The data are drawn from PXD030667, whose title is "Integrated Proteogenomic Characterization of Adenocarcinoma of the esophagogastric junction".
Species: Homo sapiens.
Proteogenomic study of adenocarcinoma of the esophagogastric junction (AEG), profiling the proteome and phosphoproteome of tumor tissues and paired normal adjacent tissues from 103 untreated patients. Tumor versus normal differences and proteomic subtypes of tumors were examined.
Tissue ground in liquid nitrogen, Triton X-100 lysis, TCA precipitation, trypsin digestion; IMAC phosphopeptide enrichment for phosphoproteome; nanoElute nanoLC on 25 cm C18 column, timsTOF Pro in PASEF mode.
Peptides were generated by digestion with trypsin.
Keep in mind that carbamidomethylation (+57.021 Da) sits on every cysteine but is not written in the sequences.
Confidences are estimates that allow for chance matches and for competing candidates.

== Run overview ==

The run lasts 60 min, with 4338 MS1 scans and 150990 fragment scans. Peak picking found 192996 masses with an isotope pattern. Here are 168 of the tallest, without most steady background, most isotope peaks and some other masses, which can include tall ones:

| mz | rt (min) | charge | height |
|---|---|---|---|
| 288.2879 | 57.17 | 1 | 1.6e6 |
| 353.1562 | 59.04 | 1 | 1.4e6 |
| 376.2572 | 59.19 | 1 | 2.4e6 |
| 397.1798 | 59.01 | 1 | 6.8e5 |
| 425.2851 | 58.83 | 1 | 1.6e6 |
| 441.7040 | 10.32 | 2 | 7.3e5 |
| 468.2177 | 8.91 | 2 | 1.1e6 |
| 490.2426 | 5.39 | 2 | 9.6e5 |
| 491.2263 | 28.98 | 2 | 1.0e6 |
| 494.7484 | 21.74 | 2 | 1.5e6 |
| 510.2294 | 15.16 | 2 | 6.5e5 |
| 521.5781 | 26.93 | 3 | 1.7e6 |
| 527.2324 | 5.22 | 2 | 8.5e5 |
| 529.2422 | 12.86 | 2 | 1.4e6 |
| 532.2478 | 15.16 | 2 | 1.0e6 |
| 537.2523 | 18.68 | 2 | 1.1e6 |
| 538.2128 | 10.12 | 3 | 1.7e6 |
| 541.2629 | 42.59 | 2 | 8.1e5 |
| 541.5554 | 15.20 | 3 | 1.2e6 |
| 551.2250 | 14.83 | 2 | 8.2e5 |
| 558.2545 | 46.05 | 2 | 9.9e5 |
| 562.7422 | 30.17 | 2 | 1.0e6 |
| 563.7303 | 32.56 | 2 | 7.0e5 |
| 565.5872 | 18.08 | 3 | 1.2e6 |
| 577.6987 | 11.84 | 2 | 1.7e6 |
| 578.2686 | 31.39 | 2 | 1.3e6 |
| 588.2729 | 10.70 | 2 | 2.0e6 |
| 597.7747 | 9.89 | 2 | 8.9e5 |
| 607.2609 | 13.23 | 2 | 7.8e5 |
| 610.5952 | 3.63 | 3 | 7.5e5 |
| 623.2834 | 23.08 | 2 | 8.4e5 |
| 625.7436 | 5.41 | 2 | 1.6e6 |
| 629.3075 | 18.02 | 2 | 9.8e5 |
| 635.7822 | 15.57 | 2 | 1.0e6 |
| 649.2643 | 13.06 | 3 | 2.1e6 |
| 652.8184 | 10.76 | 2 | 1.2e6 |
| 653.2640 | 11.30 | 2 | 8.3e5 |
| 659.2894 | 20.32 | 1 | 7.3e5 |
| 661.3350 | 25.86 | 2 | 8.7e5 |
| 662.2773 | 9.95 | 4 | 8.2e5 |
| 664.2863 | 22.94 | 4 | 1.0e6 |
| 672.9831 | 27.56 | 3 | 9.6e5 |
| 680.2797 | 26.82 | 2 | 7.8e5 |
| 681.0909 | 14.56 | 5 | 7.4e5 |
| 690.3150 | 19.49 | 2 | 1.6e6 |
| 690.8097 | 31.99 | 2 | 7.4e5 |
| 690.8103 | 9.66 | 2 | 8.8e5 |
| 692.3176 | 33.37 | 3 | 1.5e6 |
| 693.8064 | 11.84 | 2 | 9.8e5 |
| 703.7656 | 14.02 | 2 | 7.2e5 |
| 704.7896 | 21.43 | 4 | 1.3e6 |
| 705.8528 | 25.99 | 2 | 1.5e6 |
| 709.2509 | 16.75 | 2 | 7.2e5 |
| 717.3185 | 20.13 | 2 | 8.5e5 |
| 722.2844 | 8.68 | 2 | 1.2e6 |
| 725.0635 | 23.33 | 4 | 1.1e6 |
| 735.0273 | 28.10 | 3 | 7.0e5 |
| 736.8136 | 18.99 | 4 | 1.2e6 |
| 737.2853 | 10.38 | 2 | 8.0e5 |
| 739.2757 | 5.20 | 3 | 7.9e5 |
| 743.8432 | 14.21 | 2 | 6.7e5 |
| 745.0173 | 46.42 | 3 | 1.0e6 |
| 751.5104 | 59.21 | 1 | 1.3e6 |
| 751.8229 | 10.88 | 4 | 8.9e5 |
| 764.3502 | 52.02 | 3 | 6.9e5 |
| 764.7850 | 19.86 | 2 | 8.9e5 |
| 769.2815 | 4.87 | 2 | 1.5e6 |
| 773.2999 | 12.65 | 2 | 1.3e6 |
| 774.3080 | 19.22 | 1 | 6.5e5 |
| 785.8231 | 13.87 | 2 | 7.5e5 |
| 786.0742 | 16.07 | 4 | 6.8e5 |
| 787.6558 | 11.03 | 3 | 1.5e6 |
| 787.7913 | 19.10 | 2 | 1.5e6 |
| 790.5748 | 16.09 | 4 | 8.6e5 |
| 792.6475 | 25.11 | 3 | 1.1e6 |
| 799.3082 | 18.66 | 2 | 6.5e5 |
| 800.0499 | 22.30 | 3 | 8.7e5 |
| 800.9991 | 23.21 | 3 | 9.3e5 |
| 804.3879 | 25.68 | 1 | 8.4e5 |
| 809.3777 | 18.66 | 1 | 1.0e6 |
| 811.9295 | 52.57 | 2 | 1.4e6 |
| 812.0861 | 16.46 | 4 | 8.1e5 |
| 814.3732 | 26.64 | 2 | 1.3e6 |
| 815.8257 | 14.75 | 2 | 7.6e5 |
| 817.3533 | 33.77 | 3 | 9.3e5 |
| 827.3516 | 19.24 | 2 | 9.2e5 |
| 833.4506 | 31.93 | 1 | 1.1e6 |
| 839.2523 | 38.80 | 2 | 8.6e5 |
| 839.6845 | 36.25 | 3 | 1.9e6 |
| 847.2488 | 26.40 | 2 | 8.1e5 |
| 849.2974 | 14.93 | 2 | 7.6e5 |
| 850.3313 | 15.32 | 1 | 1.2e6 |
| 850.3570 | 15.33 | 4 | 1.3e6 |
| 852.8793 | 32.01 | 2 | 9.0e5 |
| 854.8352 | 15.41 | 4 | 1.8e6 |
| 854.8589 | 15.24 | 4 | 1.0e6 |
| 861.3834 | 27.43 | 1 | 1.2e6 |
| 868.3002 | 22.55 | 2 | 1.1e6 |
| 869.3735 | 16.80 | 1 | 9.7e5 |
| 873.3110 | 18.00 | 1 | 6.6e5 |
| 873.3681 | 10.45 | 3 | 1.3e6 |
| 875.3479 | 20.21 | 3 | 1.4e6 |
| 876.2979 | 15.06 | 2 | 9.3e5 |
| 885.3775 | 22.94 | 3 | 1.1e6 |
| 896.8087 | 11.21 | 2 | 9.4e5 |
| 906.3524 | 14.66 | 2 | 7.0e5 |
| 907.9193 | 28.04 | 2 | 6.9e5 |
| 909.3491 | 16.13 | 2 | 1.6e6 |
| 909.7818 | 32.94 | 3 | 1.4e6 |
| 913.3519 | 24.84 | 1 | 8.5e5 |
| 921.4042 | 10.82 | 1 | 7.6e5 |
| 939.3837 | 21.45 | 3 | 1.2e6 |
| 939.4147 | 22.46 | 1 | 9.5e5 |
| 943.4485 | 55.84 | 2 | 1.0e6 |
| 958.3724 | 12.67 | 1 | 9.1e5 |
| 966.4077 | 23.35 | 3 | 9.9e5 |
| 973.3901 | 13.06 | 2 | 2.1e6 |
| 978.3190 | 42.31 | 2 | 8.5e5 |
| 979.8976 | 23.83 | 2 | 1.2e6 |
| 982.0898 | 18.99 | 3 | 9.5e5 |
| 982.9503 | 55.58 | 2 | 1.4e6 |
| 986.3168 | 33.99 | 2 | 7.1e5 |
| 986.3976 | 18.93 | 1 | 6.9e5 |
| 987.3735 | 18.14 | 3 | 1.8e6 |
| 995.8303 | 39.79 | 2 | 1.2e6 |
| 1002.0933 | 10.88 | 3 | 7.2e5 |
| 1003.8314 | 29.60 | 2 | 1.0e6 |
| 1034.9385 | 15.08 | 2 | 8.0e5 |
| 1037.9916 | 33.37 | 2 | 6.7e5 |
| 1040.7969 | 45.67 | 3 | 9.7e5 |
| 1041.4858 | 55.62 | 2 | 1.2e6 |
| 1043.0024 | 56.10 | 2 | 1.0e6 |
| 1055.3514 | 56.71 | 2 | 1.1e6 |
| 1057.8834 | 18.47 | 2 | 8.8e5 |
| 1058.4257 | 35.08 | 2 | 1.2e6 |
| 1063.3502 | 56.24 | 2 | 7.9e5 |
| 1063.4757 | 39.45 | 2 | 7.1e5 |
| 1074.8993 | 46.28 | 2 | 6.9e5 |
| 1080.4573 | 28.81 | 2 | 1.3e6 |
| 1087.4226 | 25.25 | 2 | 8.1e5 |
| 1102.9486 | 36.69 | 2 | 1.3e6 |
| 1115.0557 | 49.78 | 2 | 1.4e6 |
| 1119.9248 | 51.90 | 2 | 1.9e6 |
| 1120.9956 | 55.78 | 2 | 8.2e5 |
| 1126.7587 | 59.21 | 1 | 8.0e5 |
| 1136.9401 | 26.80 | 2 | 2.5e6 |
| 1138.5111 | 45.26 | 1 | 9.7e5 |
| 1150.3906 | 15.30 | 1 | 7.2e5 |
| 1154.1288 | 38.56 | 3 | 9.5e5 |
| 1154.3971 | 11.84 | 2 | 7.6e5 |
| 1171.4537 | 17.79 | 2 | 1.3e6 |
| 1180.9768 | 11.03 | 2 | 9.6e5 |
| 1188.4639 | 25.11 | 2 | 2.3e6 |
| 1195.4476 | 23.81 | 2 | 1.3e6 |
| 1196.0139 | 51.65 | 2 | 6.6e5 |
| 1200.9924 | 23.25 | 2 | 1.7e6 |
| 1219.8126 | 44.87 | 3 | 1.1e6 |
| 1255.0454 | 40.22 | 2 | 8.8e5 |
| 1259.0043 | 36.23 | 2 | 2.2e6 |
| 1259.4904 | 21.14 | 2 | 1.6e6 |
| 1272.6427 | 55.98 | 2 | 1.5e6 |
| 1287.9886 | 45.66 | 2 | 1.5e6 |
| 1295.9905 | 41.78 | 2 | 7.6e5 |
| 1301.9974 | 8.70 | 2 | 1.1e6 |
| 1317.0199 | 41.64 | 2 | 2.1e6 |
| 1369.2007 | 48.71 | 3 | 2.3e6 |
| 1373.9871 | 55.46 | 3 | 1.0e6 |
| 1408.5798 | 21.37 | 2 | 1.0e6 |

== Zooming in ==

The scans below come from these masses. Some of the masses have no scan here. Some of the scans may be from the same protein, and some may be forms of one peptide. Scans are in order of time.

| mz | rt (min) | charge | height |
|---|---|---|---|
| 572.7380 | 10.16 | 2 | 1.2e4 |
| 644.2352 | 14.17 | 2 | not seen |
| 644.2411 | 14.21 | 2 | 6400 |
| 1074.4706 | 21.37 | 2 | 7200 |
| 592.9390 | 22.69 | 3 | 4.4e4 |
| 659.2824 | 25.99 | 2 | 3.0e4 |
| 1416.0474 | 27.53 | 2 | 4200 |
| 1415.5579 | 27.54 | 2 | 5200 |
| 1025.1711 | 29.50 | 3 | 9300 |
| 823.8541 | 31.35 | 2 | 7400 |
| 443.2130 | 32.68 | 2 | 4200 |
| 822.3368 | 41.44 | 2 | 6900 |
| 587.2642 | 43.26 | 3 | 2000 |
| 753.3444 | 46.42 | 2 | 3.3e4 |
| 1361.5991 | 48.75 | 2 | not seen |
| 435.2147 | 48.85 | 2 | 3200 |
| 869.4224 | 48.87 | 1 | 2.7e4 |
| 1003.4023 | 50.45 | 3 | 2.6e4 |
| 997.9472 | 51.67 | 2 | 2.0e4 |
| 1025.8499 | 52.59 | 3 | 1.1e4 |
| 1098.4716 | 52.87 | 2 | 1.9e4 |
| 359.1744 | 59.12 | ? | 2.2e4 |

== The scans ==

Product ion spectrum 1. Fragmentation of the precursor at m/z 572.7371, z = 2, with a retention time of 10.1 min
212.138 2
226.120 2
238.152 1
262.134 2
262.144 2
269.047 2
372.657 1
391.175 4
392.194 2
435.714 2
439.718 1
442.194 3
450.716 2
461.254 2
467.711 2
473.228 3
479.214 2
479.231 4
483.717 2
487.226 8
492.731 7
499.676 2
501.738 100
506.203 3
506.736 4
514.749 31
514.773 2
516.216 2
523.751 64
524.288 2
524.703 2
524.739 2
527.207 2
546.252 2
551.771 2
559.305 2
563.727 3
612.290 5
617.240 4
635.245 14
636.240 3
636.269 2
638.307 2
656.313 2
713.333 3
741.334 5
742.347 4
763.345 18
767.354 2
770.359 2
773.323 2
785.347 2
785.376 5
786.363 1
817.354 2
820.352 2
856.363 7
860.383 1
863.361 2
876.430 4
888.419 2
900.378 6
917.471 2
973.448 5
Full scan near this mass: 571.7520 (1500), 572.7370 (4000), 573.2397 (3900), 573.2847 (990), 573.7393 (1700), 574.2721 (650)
Interpreted peaks: 262.144 y2; 269.047 b2; 391.175 y3; 473.228 y8-H3PO4(2+); 506.203 y4; 523.751 precursor-H3PO4(2+); 563.727 precursor-H2O(2+); 617.240 y5-H2O; 635.245 y5; 656.313 b6-H3PO4; 763.345 y6; 785.376 b7-H3PO4; 876.430 y7; 900.378 b8-H3PO4
Ranking:
  TS(+79.97)LKEDEDK, 85%
  T(+79.97)SLKEDEDK, 10%
Localization is not certain.
Source protein: Cytoskeleton-associated protein 5 (CKAP5, Q14008)

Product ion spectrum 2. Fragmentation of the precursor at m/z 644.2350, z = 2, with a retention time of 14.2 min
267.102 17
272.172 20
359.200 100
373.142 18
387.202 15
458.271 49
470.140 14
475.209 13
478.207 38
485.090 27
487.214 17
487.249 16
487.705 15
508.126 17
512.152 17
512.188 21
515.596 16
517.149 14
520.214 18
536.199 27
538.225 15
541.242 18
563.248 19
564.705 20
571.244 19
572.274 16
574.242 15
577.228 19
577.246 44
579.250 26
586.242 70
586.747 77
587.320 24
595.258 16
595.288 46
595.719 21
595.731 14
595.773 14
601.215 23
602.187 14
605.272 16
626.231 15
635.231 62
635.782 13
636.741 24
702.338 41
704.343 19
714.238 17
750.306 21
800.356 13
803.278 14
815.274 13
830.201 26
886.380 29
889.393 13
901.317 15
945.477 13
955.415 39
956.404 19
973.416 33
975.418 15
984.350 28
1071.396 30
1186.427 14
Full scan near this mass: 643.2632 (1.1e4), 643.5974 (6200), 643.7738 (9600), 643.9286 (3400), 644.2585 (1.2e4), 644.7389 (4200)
Interpreted peaks: 359.200 y3; 458.271 y4; 587.320 y5; 595.258 precursor-H3PO4(2+); 635.231 precursor-H2O(2+); 830.201 b7
Ranking:
  S(+79.97)GS(+79.97)PDPEVPSR, 85%
Source protein: EZH inhibitory protein (EZHIP, Q86X51)

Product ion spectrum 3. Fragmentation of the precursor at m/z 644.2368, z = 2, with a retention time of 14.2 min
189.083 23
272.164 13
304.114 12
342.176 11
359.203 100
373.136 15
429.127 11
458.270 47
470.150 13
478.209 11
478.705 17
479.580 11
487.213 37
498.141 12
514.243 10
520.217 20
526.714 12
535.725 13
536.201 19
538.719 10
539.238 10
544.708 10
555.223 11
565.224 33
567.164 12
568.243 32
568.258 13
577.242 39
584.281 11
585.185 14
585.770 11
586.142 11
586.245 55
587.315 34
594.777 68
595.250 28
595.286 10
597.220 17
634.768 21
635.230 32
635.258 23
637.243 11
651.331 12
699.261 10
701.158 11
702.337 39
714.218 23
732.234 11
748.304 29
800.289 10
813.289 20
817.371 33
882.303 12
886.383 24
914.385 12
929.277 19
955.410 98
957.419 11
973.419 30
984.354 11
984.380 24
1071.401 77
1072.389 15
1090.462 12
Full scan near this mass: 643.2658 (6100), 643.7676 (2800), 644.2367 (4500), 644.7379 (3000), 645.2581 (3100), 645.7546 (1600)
The same precursor as scan 2 and at about the same time. The peaks in common include scan 2's y3, y4 and y5.
Interpreted peaks: 342.176 y3-NH3; 359.203 y3; 458.270 y4; 587.315 y5; 595.250 precursor-H3PO4(2+); 635.230 precursor-H2O(2+); 701.158 b6; 732.234 b7-H3PO4; 929.277 b8
Ranking:
  S(+79.97)GS(+79.97)PDPEVPSR, 85%
Source protein: EZH inhibitory protein (EZHIP, Q86X51)

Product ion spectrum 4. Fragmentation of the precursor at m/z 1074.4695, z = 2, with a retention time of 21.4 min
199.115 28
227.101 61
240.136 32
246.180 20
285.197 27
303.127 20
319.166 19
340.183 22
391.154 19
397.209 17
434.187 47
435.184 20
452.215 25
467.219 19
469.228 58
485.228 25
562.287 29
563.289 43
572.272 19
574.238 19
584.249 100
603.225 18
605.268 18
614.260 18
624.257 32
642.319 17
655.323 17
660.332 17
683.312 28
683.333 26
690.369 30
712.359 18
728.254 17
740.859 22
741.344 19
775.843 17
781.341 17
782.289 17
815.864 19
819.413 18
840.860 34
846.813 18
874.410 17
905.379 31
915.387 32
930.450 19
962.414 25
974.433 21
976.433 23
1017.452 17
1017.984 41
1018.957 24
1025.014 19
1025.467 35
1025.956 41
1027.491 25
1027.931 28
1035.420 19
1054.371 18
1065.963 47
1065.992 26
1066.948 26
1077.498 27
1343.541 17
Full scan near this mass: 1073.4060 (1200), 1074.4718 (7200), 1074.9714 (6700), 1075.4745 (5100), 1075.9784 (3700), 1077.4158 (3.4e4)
Interpreted peaks: 227.101 b2; 319.166 y3; 340.183 b3; 434.187 y4; 469.228 b4; 562.287 y5; 584.249 b5; 655.323 a6; 683.333 b6; 690.369 y6; 819.413 y7; 915.387 b16(2+); 930.450 y8-H2O; 1017.452 y18-NH3(2+); 1025.956 y18(2+); 1065.963 precursor-NH3(2+); 1077.498 y9
Ranking:
  PEIEDVGSDEEEEKKDGDK, 90%

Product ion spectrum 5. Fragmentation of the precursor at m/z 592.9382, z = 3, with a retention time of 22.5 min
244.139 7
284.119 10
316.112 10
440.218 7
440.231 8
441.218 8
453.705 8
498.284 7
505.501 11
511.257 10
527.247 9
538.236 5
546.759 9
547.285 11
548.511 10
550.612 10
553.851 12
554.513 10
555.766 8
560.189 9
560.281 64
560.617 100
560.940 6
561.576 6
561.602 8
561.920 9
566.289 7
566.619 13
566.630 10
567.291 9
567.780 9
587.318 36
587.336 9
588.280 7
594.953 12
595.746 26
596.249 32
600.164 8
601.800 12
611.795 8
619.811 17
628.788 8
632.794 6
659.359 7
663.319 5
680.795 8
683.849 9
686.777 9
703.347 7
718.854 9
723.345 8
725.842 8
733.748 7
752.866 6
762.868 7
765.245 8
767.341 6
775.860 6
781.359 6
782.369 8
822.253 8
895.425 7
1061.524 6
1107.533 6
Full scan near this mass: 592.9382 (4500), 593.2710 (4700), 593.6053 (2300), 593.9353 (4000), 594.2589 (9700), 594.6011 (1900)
Interpreted peaks: 244.139 b2; 441.218 b4-H3PO4; 538.236 b9(2+); 546.759 b10-H3PO4(2+); 560.281 precursor-H3PO4(3+); 560.617 precursor-H3PO4(3+)+i; 587.336 y5; 595.746 b10(2+); 596.249 b10(2+)+i; 619.811 y11(2+); 683.849 y12(2+); 752.866 b14-H3PO4(2+); 767.341 y13(2+)
Ranking:
  RSS(+79.97)QPPADRDPAPFR, 80%
  RS(+79.97)SQPPADRDPAPFR, 5%
Localization is not certain.
Source protein: Cleavage and polyadenylation specificity factor subunit 1 (CPSF1, Q10570)

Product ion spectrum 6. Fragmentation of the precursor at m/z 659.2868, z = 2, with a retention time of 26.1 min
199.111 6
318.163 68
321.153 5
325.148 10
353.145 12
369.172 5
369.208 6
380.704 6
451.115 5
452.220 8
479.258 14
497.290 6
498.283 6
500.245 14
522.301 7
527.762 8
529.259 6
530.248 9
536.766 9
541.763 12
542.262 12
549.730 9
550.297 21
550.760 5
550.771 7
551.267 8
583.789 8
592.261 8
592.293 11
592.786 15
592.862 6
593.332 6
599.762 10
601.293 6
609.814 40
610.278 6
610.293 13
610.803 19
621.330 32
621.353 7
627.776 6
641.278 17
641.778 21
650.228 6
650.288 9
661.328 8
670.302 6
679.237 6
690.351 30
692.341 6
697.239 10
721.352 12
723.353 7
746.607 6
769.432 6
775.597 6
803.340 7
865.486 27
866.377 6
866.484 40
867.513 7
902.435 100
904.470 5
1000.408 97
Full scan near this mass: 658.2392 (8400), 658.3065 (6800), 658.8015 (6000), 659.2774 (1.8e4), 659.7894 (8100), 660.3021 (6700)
Interpreted peaks: 318.163 y3; 479.258 b5; 522.301 a6; 550.297 b6; 593.332 a7; 610.293 precursor-H3PO4(2+); 621.330 b7; 670.302 y7-H3PO4; 690.351 b8-H3PO4; 697.239 y6; 902.435 b10-H3PO4; 1000.408 b10
Ranking:
  PPGQVAAS(+79.97)PDPTT, 85%
Source protein: 5-hydroxymethyl-dUMP N-hydrolase (DNPH1, O43598)

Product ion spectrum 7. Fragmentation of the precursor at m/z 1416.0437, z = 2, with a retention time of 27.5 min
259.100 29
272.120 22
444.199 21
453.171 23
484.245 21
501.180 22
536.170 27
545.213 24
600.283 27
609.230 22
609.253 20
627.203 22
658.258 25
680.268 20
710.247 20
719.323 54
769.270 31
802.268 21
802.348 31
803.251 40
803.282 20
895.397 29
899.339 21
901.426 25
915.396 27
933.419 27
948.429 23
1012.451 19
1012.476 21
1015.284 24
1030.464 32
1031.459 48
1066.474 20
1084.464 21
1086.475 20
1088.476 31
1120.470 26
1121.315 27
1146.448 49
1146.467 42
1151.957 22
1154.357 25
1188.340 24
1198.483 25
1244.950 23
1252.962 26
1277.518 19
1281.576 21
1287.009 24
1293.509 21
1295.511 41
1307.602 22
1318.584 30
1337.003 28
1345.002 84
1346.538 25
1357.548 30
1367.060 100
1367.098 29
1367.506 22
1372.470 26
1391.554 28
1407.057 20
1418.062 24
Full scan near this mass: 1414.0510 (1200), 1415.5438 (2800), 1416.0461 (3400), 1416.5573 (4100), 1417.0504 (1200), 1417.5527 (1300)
Interpreted peaks: 484.245 y4-H2O; 915.396 y9-H2O; 933.419 y9; 1012.451 y10-H2O; 1030.464 y10; 1031.459 y10+i; 1295.511 y26-H3PO4(2+); 1407.057 precursor-NH3(2+)
Ranking:
  AAPSSEGDSCDGVEAT(+79.97)EGPGSADTEEPK selected as M+1, 25%
  AAPSSEGDSCDGVEATEGPGSADT(+79.97)EEPK selected as M+1, 15%
  AAPSS(+79.97)EGDSCDGVEATEGPGSADTEEPK selected as M+1, 5%
Localization is not certain.
Source protein: Homeobox protein cut-like 1 (CUX1, P39880), if the peptide is right

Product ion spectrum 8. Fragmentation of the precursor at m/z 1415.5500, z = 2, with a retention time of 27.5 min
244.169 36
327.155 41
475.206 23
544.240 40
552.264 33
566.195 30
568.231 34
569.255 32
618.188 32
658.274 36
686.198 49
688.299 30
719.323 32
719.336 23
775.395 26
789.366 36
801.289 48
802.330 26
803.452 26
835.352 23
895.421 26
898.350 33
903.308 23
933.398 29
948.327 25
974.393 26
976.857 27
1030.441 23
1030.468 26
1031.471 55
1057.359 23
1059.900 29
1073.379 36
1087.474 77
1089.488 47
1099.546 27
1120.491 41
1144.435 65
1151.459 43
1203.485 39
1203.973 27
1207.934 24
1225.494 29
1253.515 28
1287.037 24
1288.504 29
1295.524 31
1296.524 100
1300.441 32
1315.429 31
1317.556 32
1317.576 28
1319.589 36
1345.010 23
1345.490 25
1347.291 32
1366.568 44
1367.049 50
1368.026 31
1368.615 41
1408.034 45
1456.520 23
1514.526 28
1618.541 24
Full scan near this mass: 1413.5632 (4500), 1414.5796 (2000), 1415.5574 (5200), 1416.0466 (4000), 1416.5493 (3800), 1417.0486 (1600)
Interpreted peaks: 244.169 y2; 789.366 y7; 933.398 y9; 1030.468 y10; 1087.474 y11; 1203.485 y24-H3PO4(2+); 1295.524 y26-H3PO4(2+); 1317.576 y13; 1366.568 precursor-H3PO4(2+)
Ranking:
  AAPSS(+79.97)EGDSCDGVEATEGPGSADTEEPK, 30%
  AAPSSEGDS(+79.97)CDGVEATEGPGSADTEEPK, 25%
  AAPS(+79.97)SEGDSCDGVEATEGPGSADTEEPK, 20%
  AAPSSEGDSCDGVEAT(+79.97)EGPGSADTEEPK, 10%
Localization is not certain.
Source protein: Homeobox protein cut-like 1 (CUX1, P39880)

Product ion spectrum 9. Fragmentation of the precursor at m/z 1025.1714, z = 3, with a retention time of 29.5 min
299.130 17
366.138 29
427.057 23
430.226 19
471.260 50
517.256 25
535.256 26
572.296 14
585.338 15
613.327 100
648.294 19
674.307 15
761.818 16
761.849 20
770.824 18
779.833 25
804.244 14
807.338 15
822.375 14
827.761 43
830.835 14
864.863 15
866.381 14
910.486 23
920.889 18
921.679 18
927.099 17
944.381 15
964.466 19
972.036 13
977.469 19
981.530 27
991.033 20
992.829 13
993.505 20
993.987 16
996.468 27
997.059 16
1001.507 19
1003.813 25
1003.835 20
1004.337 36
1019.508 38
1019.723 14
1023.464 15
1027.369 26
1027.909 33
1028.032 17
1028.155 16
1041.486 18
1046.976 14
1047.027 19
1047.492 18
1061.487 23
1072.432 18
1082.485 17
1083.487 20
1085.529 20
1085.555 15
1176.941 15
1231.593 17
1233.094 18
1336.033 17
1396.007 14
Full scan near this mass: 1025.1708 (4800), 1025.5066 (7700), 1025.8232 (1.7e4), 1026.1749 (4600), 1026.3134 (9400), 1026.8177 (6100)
Interpreted peaks: 430.226 y4; 471.260 b5; 517.256 y5; 613.327 b7; 910.486 b10; 981.530 b11; 1046.976 y21(2+); 1082.485 y22(2+); 1085.529 b23-NH3(2+); 1085.555 y11
Ranking:
  KAEAAAAPTVAPGPAQPGHVS(+79.97)PTPATTSPGEK, 60%
Source protein: Numb-like protein (NUMBL, Q9Y6R0), if the peptide is right

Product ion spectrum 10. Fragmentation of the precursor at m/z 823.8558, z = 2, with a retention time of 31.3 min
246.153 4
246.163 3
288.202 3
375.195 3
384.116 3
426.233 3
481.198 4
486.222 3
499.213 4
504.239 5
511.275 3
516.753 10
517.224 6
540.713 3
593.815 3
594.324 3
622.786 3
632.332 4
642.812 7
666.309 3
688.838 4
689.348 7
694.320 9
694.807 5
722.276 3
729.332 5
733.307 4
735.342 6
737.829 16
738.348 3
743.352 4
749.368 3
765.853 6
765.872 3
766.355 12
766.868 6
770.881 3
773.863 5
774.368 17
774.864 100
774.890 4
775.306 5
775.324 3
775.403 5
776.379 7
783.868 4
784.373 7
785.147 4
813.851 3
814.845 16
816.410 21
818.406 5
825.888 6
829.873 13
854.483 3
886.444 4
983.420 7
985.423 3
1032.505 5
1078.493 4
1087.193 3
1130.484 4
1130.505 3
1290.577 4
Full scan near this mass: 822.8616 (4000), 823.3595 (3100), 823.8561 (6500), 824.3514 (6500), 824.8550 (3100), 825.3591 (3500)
Interpreted peaks: 246.153 y2; 375.195 y3; 486.222 y4-H2O; 499.213 b6-H2O; 504.239 y4; 516.753 y9-H3PO4(2+); 517.224 b6; 632.332 y5; 688.838 y13-H3PO4(2+); 694.320 y12(2+); 729.332 y13-NH3(2+); 733.307 b8-H3PO4; 737.829 y13(2+); 774.864 precursor-H3PO4(2+); 814.845 precursor-H2O(2+); 816.410 y7; 983.420 y8; 1032.505 y9-H3PO4; 1130.484 y9
Ranking:
  GDSGSLFS(+79.97)PSKEEAR, 99%
Source protein: Cleavage and polyadenylation specificity factor subunit 1 (CPSF1, Q10570)

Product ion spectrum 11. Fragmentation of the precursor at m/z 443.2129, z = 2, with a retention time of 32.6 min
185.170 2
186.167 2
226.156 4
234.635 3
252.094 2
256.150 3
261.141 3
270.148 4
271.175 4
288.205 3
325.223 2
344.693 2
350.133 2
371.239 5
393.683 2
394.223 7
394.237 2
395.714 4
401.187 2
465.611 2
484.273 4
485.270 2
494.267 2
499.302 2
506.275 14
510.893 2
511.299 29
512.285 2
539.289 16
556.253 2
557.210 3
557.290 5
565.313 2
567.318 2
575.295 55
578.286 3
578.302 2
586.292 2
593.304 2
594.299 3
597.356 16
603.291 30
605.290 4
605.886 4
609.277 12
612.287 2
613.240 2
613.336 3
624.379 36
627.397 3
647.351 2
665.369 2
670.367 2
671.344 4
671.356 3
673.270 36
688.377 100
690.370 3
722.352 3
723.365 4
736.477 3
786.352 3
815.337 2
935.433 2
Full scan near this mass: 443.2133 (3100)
Interpreted peaks: 271.175 y2-NH3; 288.205 y2; 344.693 y6-H3PO4(2+); 371.239 y3-CH4SO; 393.683 y6(2+); 394.223 precursor-H3PO4(2+); 506.275 y4; 575.295 y5-H3PO4; 609.277 y5-CH4SO; 613.336 b6-H3PO4; 673.270 y5; 688.377 y6-H3PO4; 786.352 y6
Ranking:
  VLS(+79.97)AM(+15.99)IR, 99%
Source protein: 5-hydroxymethyl-dUMP N-hydrolase (DNPH1, O43598)

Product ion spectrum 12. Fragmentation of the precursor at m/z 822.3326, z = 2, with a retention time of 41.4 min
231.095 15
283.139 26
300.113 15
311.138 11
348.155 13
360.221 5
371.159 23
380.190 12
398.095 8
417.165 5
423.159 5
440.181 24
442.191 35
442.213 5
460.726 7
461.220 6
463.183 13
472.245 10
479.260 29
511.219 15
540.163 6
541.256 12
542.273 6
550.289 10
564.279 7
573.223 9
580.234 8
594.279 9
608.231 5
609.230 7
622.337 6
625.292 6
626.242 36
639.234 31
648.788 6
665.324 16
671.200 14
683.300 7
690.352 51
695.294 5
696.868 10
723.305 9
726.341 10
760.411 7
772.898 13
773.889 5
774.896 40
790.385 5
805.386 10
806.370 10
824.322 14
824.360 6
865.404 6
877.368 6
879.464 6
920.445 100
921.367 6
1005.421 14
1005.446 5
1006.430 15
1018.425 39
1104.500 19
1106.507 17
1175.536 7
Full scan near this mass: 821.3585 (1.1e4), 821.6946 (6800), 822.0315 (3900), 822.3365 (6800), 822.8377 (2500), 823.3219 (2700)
Interpreted peaks: 231.095 y2; 283.139 a2; 300.113 y3-H3PO4; 311.138 b2; 348.155 FEA internal; 371.159 y4-H3PO4; 380.190 PPGQ internal; 398.095 y3; 440.181 b3; 442.191 y5-H3PO4; 463.183 FEAD internal; 479.260 PPGQV internal; 511.219 b4; 540.163 y5; 541.256 y6-H3PO4; 608.231 b5-H2O; 626.242 b5; 639.234 y6; 723.305 b6; 726.341 y8-H3PO4; 824.322 y8; 877.368 b8; 920.445 y10-H3PO4; 921.367 y9; 1005.421 b9; 1006.430 b9+i; 1018.425 y10; 1104.500 b10; 1106.507 y12-H3PO4; 1175.536 b11
Ranking:
  YFEADPPGQVAAS(+79.97)PD, 99%
Source protein: 5-hydroxymethyl-dUMP N-hydrolase (DNPH1, O43598)

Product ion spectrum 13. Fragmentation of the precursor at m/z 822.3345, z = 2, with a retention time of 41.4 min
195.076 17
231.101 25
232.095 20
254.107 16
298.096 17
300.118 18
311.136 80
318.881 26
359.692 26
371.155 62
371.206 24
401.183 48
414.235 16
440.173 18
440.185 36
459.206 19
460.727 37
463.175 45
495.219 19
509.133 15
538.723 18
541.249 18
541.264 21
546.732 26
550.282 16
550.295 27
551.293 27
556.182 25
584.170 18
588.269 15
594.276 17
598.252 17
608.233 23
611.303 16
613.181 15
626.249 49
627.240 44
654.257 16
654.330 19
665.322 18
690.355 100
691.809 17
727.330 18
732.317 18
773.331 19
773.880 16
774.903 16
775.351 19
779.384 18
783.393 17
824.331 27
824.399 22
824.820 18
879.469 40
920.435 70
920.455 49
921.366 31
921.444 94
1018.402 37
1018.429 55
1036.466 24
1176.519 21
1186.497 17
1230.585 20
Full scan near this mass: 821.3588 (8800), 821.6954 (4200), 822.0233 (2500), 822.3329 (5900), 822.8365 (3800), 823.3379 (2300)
The same precursor as scan 12 and at about the same time. Recurring here: scan 12's b2, b3, b5, y2, y8, y9 and y10.
Interpreted peaks: 231.101 y2; 300.118 y3-H3PO4; 311.136 b2; 371.155 y4-H3PO4; 440.185 b3; 541.264 y6-H3PO4; 598.252 a5; 608.233 b5-H2O; 626.249 b5; 773.331 precursor-H3PO4(2+); 824.331 y8; 920.455 y10-H3PO4; 921.366 y9; 1018.429 y10; 1186.497 y12-H2O
Ranking:
  YFEADPPGQVAAS(+79.97)PD, 99%
Source protein: 5-hydroxymethyl-dUMP N-hydrolase (DNPH1, O43598)

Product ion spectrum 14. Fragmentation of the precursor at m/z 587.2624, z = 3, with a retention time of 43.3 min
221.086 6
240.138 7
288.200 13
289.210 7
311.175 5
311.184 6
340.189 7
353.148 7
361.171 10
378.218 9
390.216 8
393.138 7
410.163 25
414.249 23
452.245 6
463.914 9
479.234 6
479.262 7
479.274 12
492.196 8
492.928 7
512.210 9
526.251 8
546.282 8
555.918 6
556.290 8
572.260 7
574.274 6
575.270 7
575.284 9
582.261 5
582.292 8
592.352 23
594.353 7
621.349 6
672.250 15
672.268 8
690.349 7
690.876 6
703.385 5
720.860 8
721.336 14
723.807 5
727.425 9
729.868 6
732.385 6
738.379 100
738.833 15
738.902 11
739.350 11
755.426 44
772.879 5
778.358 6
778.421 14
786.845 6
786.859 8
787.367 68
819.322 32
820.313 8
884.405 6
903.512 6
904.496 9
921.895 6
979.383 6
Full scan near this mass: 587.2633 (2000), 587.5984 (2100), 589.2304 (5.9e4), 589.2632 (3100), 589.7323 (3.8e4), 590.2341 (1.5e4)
Interpreted peaks: 288.200 y2; 311.184 PGR internal; 361.171 y6-H3PO4(2+); 410.163 y6(2+); 414.249 y4-H3PO4; 479.234 b5-H2O; 479.274 PGRPA internal; 574.274 y5-H3PO4; 592.352 PGRPAL internal; 672.250 y5; 721.336 y6-H3PO4; 738.379 y13-H3PO4(2+); 738.833 y12(2+); 778.358 y13-H2O(2+); 778.421 b8; 787.367 y13(2+); 819.322 y6; 884.405 y7-H3PO4
Ranking:
  GEPGRPALYFCGS(+79.97)IR, 99%
Source protein: 5-hydroxymethyl-dUMP N-hydrolase (DNPH1, O43598)

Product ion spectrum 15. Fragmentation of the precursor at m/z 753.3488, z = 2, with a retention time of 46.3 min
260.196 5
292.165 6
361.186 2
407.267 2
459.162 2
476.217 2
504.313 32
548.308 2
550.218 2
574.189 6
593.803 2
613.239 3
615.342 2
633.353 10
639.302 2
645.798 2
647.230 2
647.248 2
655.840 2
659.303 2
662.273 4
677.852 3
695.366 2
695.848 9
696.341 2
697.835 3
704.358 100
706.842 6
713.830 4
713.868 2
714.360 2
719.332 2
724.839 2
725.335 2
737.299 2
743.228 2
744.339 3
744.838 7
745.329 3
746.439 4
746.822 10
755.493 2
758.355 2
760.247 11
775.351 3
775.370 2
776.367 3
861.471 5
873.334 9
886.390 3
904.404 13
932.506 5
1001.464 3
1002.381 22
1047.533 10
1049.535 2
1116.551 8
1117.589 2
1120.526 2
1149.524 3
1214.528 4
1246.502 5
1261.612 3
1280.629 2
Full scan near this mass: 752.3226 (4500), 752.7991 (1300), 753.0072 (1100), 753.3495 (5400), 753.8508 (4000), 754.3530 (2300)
Interpreted peaks: 260.196 y2; 292.165 b2; 361.186 b3-H3PO4; 407.267 y3; 459.162 b3; 476.217 b4-H3PO4; 504.313 y4; 550.218 b9(2+); 574.189 b4; 615.342 y5-H2O; 633.353 y5; 662.273 b6-H3PO4; 704.358 precursor-H3PO4(2+); 743.228 b6-NH3; 744.339 precursor-H2O(2+); 744.838 precursor-NH3(2+); 746.439 y6; 760.247 b6; 775.370 b7-H3PO4; 861.471 y7; 873.334 b7; 904.404 b8-H3PO4; 932.506 y8; 1001.464 b9-H3PO4; 1002.381 b8; 1047.533 y9; 1116.551 y10-H3PO4; 1214.528 y10; 1246.502 b10; 1261.612 b11-H3PO4
Ranking:
  KYS(+79.97)DADIEPFLK, 99%
Source protein: Cytoskeleton-associated protein 5 (CKAP5, Q14008)

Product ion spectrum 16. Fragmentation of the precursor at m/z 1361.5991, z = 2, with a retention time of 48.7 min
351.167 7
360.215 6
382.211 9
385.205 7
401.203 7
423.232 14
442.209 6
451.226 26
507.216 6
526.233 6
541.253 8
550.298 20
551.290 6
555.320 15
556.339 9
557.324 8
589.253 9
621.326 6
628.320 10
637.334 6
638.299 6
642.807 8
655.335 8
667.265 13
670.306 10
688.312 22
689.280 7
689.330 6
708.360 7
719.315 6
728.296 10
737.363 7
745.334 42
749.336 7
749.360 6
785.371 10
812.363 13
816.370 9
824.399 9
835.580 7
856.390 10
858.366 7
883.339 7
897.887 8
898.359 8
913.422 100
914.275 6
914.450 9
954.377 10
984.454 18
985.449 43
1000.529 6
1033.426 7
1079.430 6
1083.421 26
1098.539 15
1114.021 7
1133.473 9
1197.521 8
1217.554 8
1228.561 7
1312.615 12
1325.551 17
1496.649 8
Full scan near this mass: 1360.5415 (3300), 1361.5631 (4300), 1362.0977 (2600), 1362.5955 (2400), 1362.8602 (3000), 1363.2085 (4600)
Interpreted peaks: 451.226 PAGPQ internal; 550.298 PAGPQV internal; 667.265 b5; 670.306 y6-H2O; 688.312 y6; 745.334 y7; 785.371 b7-H3PO4; 812.363 b14(2+); 816.370 y8; 883.339 b7; 913.422 y9; 954.377 b8; 984.454 y10; 985.449 b9-H3PO4; 1083.421 b9; 1312.615 precursor-H3PO4(2+); 1325.551 b11
Ranking:
  KES(+79.97)LESEAELEGLQDAPAGPQVSEE, 85%
  KESLES(+79.97)EAELEGLQDAPAGPQVSEE, 10%
Localization is not certain.
Source protein: Ankyrin repeat and MYND domain-containing protein 2 (ANKMY2, Q8IV38)

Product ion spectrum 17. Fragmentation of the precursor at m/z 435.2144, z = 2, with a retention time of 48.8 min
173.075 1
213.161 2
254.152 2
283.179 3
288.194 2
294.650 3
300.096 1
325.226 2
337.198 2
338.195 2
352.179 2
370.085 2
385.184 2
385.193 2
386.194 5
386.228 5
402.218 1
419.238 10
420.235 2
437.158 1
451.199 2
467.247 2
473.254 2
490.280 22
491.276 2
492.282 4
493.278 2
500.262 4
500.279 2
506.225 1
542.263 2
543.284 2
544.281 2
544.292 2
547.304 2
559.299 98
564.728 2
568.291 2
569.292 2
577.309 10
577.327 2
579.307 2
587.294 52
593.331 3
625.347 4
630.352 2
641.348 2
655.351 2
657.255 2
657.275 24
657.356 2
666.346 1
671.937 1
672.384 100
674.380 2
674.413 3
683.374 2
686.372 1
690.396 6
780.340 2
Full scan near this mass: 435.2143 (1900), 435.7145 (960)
Interpreted peaks: 213.161 b2; 370.085 S(+79.97)AM internal; 386.228 precursor-H3PO4(2+); 402.218 y3-NH3; 419.238 y3; 451.199 b4; 473.254 y4-NH3; 490.280 y4; 559.299 y5-H3PO4; 657.275 y5; 672.384 y6-H3PO4
Ranking:
  VLS(+79.97)AMIR, 90%
Source protein: 5-hydroxymethyl-dUMP N-hydrolase (DNPH1, O43598)

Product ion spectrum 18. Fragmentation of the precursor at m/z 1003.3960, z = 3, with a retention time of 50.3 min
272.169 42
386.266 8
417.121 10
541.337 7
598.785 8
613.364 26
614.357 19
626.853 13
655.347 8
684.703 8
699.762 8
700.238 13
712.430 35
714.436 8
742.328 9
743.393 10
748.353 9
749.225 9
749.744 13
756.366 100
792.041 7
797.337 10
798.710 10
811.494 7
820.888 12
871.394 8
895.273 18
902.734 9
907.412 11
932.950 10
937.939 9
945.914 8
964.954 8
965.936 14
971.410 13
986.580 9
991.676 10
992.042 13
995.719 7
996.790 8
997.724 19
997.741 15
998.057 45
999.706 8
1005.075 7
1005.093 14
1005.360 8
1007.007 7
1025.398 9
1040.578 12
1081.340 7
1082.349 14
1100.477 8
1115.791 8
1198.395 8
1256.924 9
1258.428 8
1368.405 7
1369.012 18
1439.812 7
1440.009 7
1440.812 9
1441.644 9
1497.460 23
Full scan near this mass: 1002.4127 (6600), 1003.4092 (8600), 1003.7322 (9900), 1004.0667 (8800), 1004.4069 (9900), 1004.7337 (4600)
Interpreted peaks: 272.169 y2; 417.121 EDGD internal; 613.364 y5; 684.703 b13(2+); 700.238 b14-H3PO4(2+); 712.430 y6; 749.225 b14(2+); 756.366 y14(2+); 811.494 y7; 820.888 y15(2+); 895.273 b8; 997.724 precursor-NH3(3+); 998.057 precursor-NH3(3+)+i; 1040.578 y9; 1081.340 b10; 1198.395 b23(2+); 1368.405 b13; 1369.012 b26(2+); 1497.460 b14
Ranking:
  HS(+79.97)TSGTDEGEDGDEPDDGSNDVVDLLPR, 30%
  HSTS(+79.97)GTDEGEDGDEPDDGSNDVVDLLPR, 30%
  HSTSGT(+79.97)DEGEDGDEPDDGSNDVVDLLPR, 15%
  HST(+79.97)SGTDEGEDGDEPDDGSNDVVDLLPR, 10%
Localization is not certain.
Source protein: Cytoskeleton-associated protein 5 (CKAP5, Q14008)

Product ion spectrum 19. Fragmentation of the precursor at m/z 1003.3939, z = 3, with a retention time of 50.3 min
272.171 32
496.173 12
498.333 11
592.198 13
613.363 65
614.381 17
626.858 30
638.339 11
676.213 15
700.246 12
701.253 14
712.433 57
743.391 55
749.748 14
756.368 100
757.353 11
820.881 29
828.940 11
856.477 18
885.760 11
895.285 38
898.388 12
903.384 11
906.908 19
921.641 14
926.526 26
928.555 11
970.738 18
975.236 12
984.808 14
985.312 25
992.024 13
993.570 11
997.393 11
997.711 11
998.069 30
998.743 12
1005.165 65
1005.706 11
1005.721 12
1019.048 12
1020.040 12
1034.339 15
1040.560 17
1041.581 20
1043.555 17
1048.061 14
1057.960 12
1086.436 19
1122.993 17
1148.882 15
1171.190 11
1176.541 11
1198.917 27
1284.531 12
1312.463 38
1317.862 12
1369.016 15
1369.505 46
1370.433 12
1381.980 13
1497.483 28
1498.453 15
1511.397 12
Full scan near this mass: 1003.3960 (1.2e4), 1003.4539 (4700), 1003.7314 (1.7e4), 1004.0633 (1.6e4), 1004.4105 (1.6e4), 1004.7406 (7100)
Interpreted peaks: 272.171 y2; 498.333 y4; 613.363 y5; 700.246 b14-H3PO4(2+); 712.433 y6; 756.368 y14(2+); 820.881 y15(2+); 895.285 b8; 898.388 y17-NH3(2+); 906.908 y17(2+); 926.526 y8; 970.738 precursor-H3PO4(3+); 984.808 b19(2+); 985.312 b19(2+)+i; 997.393 precursor-H2O(3+); 997.711 precursor-NH3(3+); 1040.560 y9; 1148.882 b22(2+); 1312.463 b25(2+); 1369.016 b26(2+); 1497.483 b14
Ranking:
  HS(+79.97)TSGTDEGEDGDEPDDGSNDVVDLLPR, 30%
  HSTS(+79.97)GTDEGEDGDEPDDGSNDVVDLLPR, 30%
  HSTSGT(+79.97)DEGEDGDEPDDGSNDVVDLLPR, 15%
  HST(+79.97)SGTDEGEDGDEPDDGSNDVVDLLPR, 10%
Localization is not certain.
Source protein: Cytoskeleton-associated protein 5 (CKAP5, Q14008)

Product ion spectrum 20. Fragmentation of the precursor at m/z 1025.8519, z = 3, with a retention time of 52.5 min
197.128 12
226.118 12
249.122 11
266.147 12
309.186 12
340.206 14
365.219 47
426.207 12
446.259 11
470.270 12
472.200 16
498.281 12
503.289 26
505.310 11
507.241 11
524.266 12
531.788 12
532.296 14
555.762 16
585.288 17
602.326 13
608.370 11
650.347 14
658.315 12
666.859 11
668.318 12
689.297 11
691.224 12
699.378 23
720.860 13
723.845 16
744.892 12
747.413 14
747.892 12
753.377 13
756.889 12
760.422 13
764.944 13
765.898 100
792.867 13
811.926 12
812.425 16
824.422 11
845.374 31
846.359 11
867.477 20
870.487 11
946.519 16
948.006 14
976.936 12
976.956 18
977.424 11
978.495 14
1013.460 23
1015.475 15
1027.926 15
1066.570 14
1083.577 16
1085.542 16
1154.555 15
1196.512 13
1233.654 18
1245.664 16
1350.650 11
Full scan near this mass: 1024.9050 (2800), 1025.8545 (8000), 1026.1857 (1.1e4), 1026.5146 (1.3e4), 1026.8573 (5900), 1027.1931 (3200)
Interpreted peaks: 266.147 y5(2+); 585.288 y6-NH3; 602.326 y6; 668.318 y13(2+); 699.378 y7; 747.892 b13(2+); 1066.570 b9
Ranking:
  ICSKSYLTLENGKVFLT(+79.97)GGDLPALDGAR, 55%
Source protein: Gamma-aminobutyric acid type B receptor subunit 1 (GABBR1, Q9UBS5), if the peptide is right

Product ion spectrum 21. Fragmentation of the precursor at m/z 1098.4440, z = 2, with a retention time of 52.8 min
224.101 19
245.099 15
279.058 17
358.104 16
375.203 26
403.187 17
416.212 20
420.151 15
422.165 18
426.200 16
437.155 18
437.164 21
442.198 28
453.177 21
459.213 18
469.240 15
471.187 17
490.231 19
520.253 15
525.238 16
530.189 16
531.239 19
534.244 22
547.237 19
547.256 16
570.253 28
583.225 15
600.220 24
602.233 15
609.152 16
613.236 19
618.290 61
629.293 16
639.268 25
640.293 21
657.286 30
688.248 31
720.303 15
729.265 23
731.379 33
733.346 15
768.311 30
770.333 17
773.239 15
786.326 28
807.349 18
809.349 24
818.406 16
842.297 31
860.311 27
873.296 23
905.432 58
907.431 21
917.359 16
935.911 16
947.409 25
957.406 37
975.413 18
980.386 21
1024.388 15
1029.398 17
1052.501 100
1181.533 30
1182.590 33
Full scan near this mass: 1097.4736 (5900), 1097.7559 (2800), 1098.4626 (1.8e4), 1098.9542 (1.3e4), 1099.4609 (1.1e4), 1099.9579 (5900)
Interpreted peaks: no assignments
Ranking: none found

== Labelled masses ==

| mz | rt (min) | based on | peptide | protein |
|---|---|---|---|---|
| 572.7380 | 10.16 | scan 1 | TS(+79.97)LKEDEDK (site uncertain) | CKAP5 |
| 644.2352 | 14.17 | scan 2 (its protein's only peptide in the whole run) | S(+79.97)GS(+79.97)PDPEVPSR | EZHIP (rests on one peptide) |
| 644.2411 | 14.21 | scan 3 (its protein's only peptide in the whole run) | S(+79.97)GS(+79.97)PDPEVPSR | EZHIP (rests on one peptide) |
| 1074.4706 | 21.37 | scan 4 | PEIEDVGSDEEEEKKDGDK | - |
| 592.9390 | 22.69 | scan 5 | RSS(+79.97)QPPADRDPAPFR (site uncertain) | CPSF1 |
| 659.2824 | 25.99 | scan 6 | PPGQVAAS(+79.97)PDPTT | DNPH1 |
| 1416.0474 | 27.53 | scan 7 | AAPSSEGDSCDGVEAT(+79.97)EGPGSADTEEPK selected as M+1 (only a guess) | CUX1, if the peptide is right |
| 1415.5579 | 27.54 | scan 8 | AAPSS(+79.97)EGDSCDGVEATEGPGSADTEEPK (site uncertain) | CUX1 |
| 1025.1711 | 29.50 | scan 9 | KAEAAAAPTVAPGPAQPGHVS(+79.97)PTPATTSPGEK (uncertain) | NUMBL, if the peptide is right |
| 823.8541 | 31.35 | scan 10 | GDSGSLFS(+79.97)PSKEEAR | CPSF1 |
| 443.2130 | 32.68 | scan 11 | VLS(+79.97)AM(+15.99)IR | DNPH1 |
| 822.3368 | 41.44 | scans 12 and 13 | YFEADPPGQVAAS(+79.97)PD | DNPH1 |
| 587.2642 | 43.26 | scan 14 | GEPGRPALYFCGS(+79.97)IR | DNPH1 |
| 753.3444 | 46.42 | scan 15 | KYS(+79.97)DADIEPFLK | CKAP5 |
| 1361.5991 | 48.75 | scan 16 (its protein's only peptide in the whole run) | KES(+79.97)LESEAELEGLQDAPAGPQVSEE (site uncertain) | ANKMY2 (rests on one peptide) |
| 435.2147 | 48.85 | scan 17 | VLS(+79.97)AMIR | DNPH1 |
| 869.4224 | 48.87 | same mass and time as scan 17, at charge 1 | VLS(+79.97)AMIR | DNPH1 |
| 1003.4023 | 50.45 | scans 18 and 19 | HS(+79.97)TSGTDEGEDGDEPDDGSNDVVDLLPR (site uncertain) | CKAP5 |
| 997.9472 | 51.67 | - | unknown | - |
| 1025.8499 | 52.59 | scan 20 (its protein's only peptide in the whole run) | ICSKSYLTLENGKVFLT(+79.97)GGDLPALDGAR (uncertain) | GABBR1, if the peptide is right (rests on one peptide) |
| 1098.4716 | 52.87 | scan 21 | unknown | - |
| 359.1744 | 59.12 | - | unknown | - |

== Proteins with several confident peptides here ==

- Scans 1, 15, 18 and 19: 3 peptides of Cytoskeleton-associated protein 5 (CKAP5, Q14008). These scans cover residues 827-854, 1148-1156 and 1859-1870 of its 2032 residues.
- Scans 5 and 10: 2 peptides of Cleavage and polyadenylation specificity factor subunit 1 (CPSF1, Q10570). These scans cover residues 749-778 of its 1443 residues.
- Scans 6, 11, 12, 13, 14 and 17: 4 peptides of 5-hydroxymethyl-dUMP N-hydrolase (DNPH1, O43598). These scans cover residues 16-30, 126-132 and 157-174 of its 174 residues.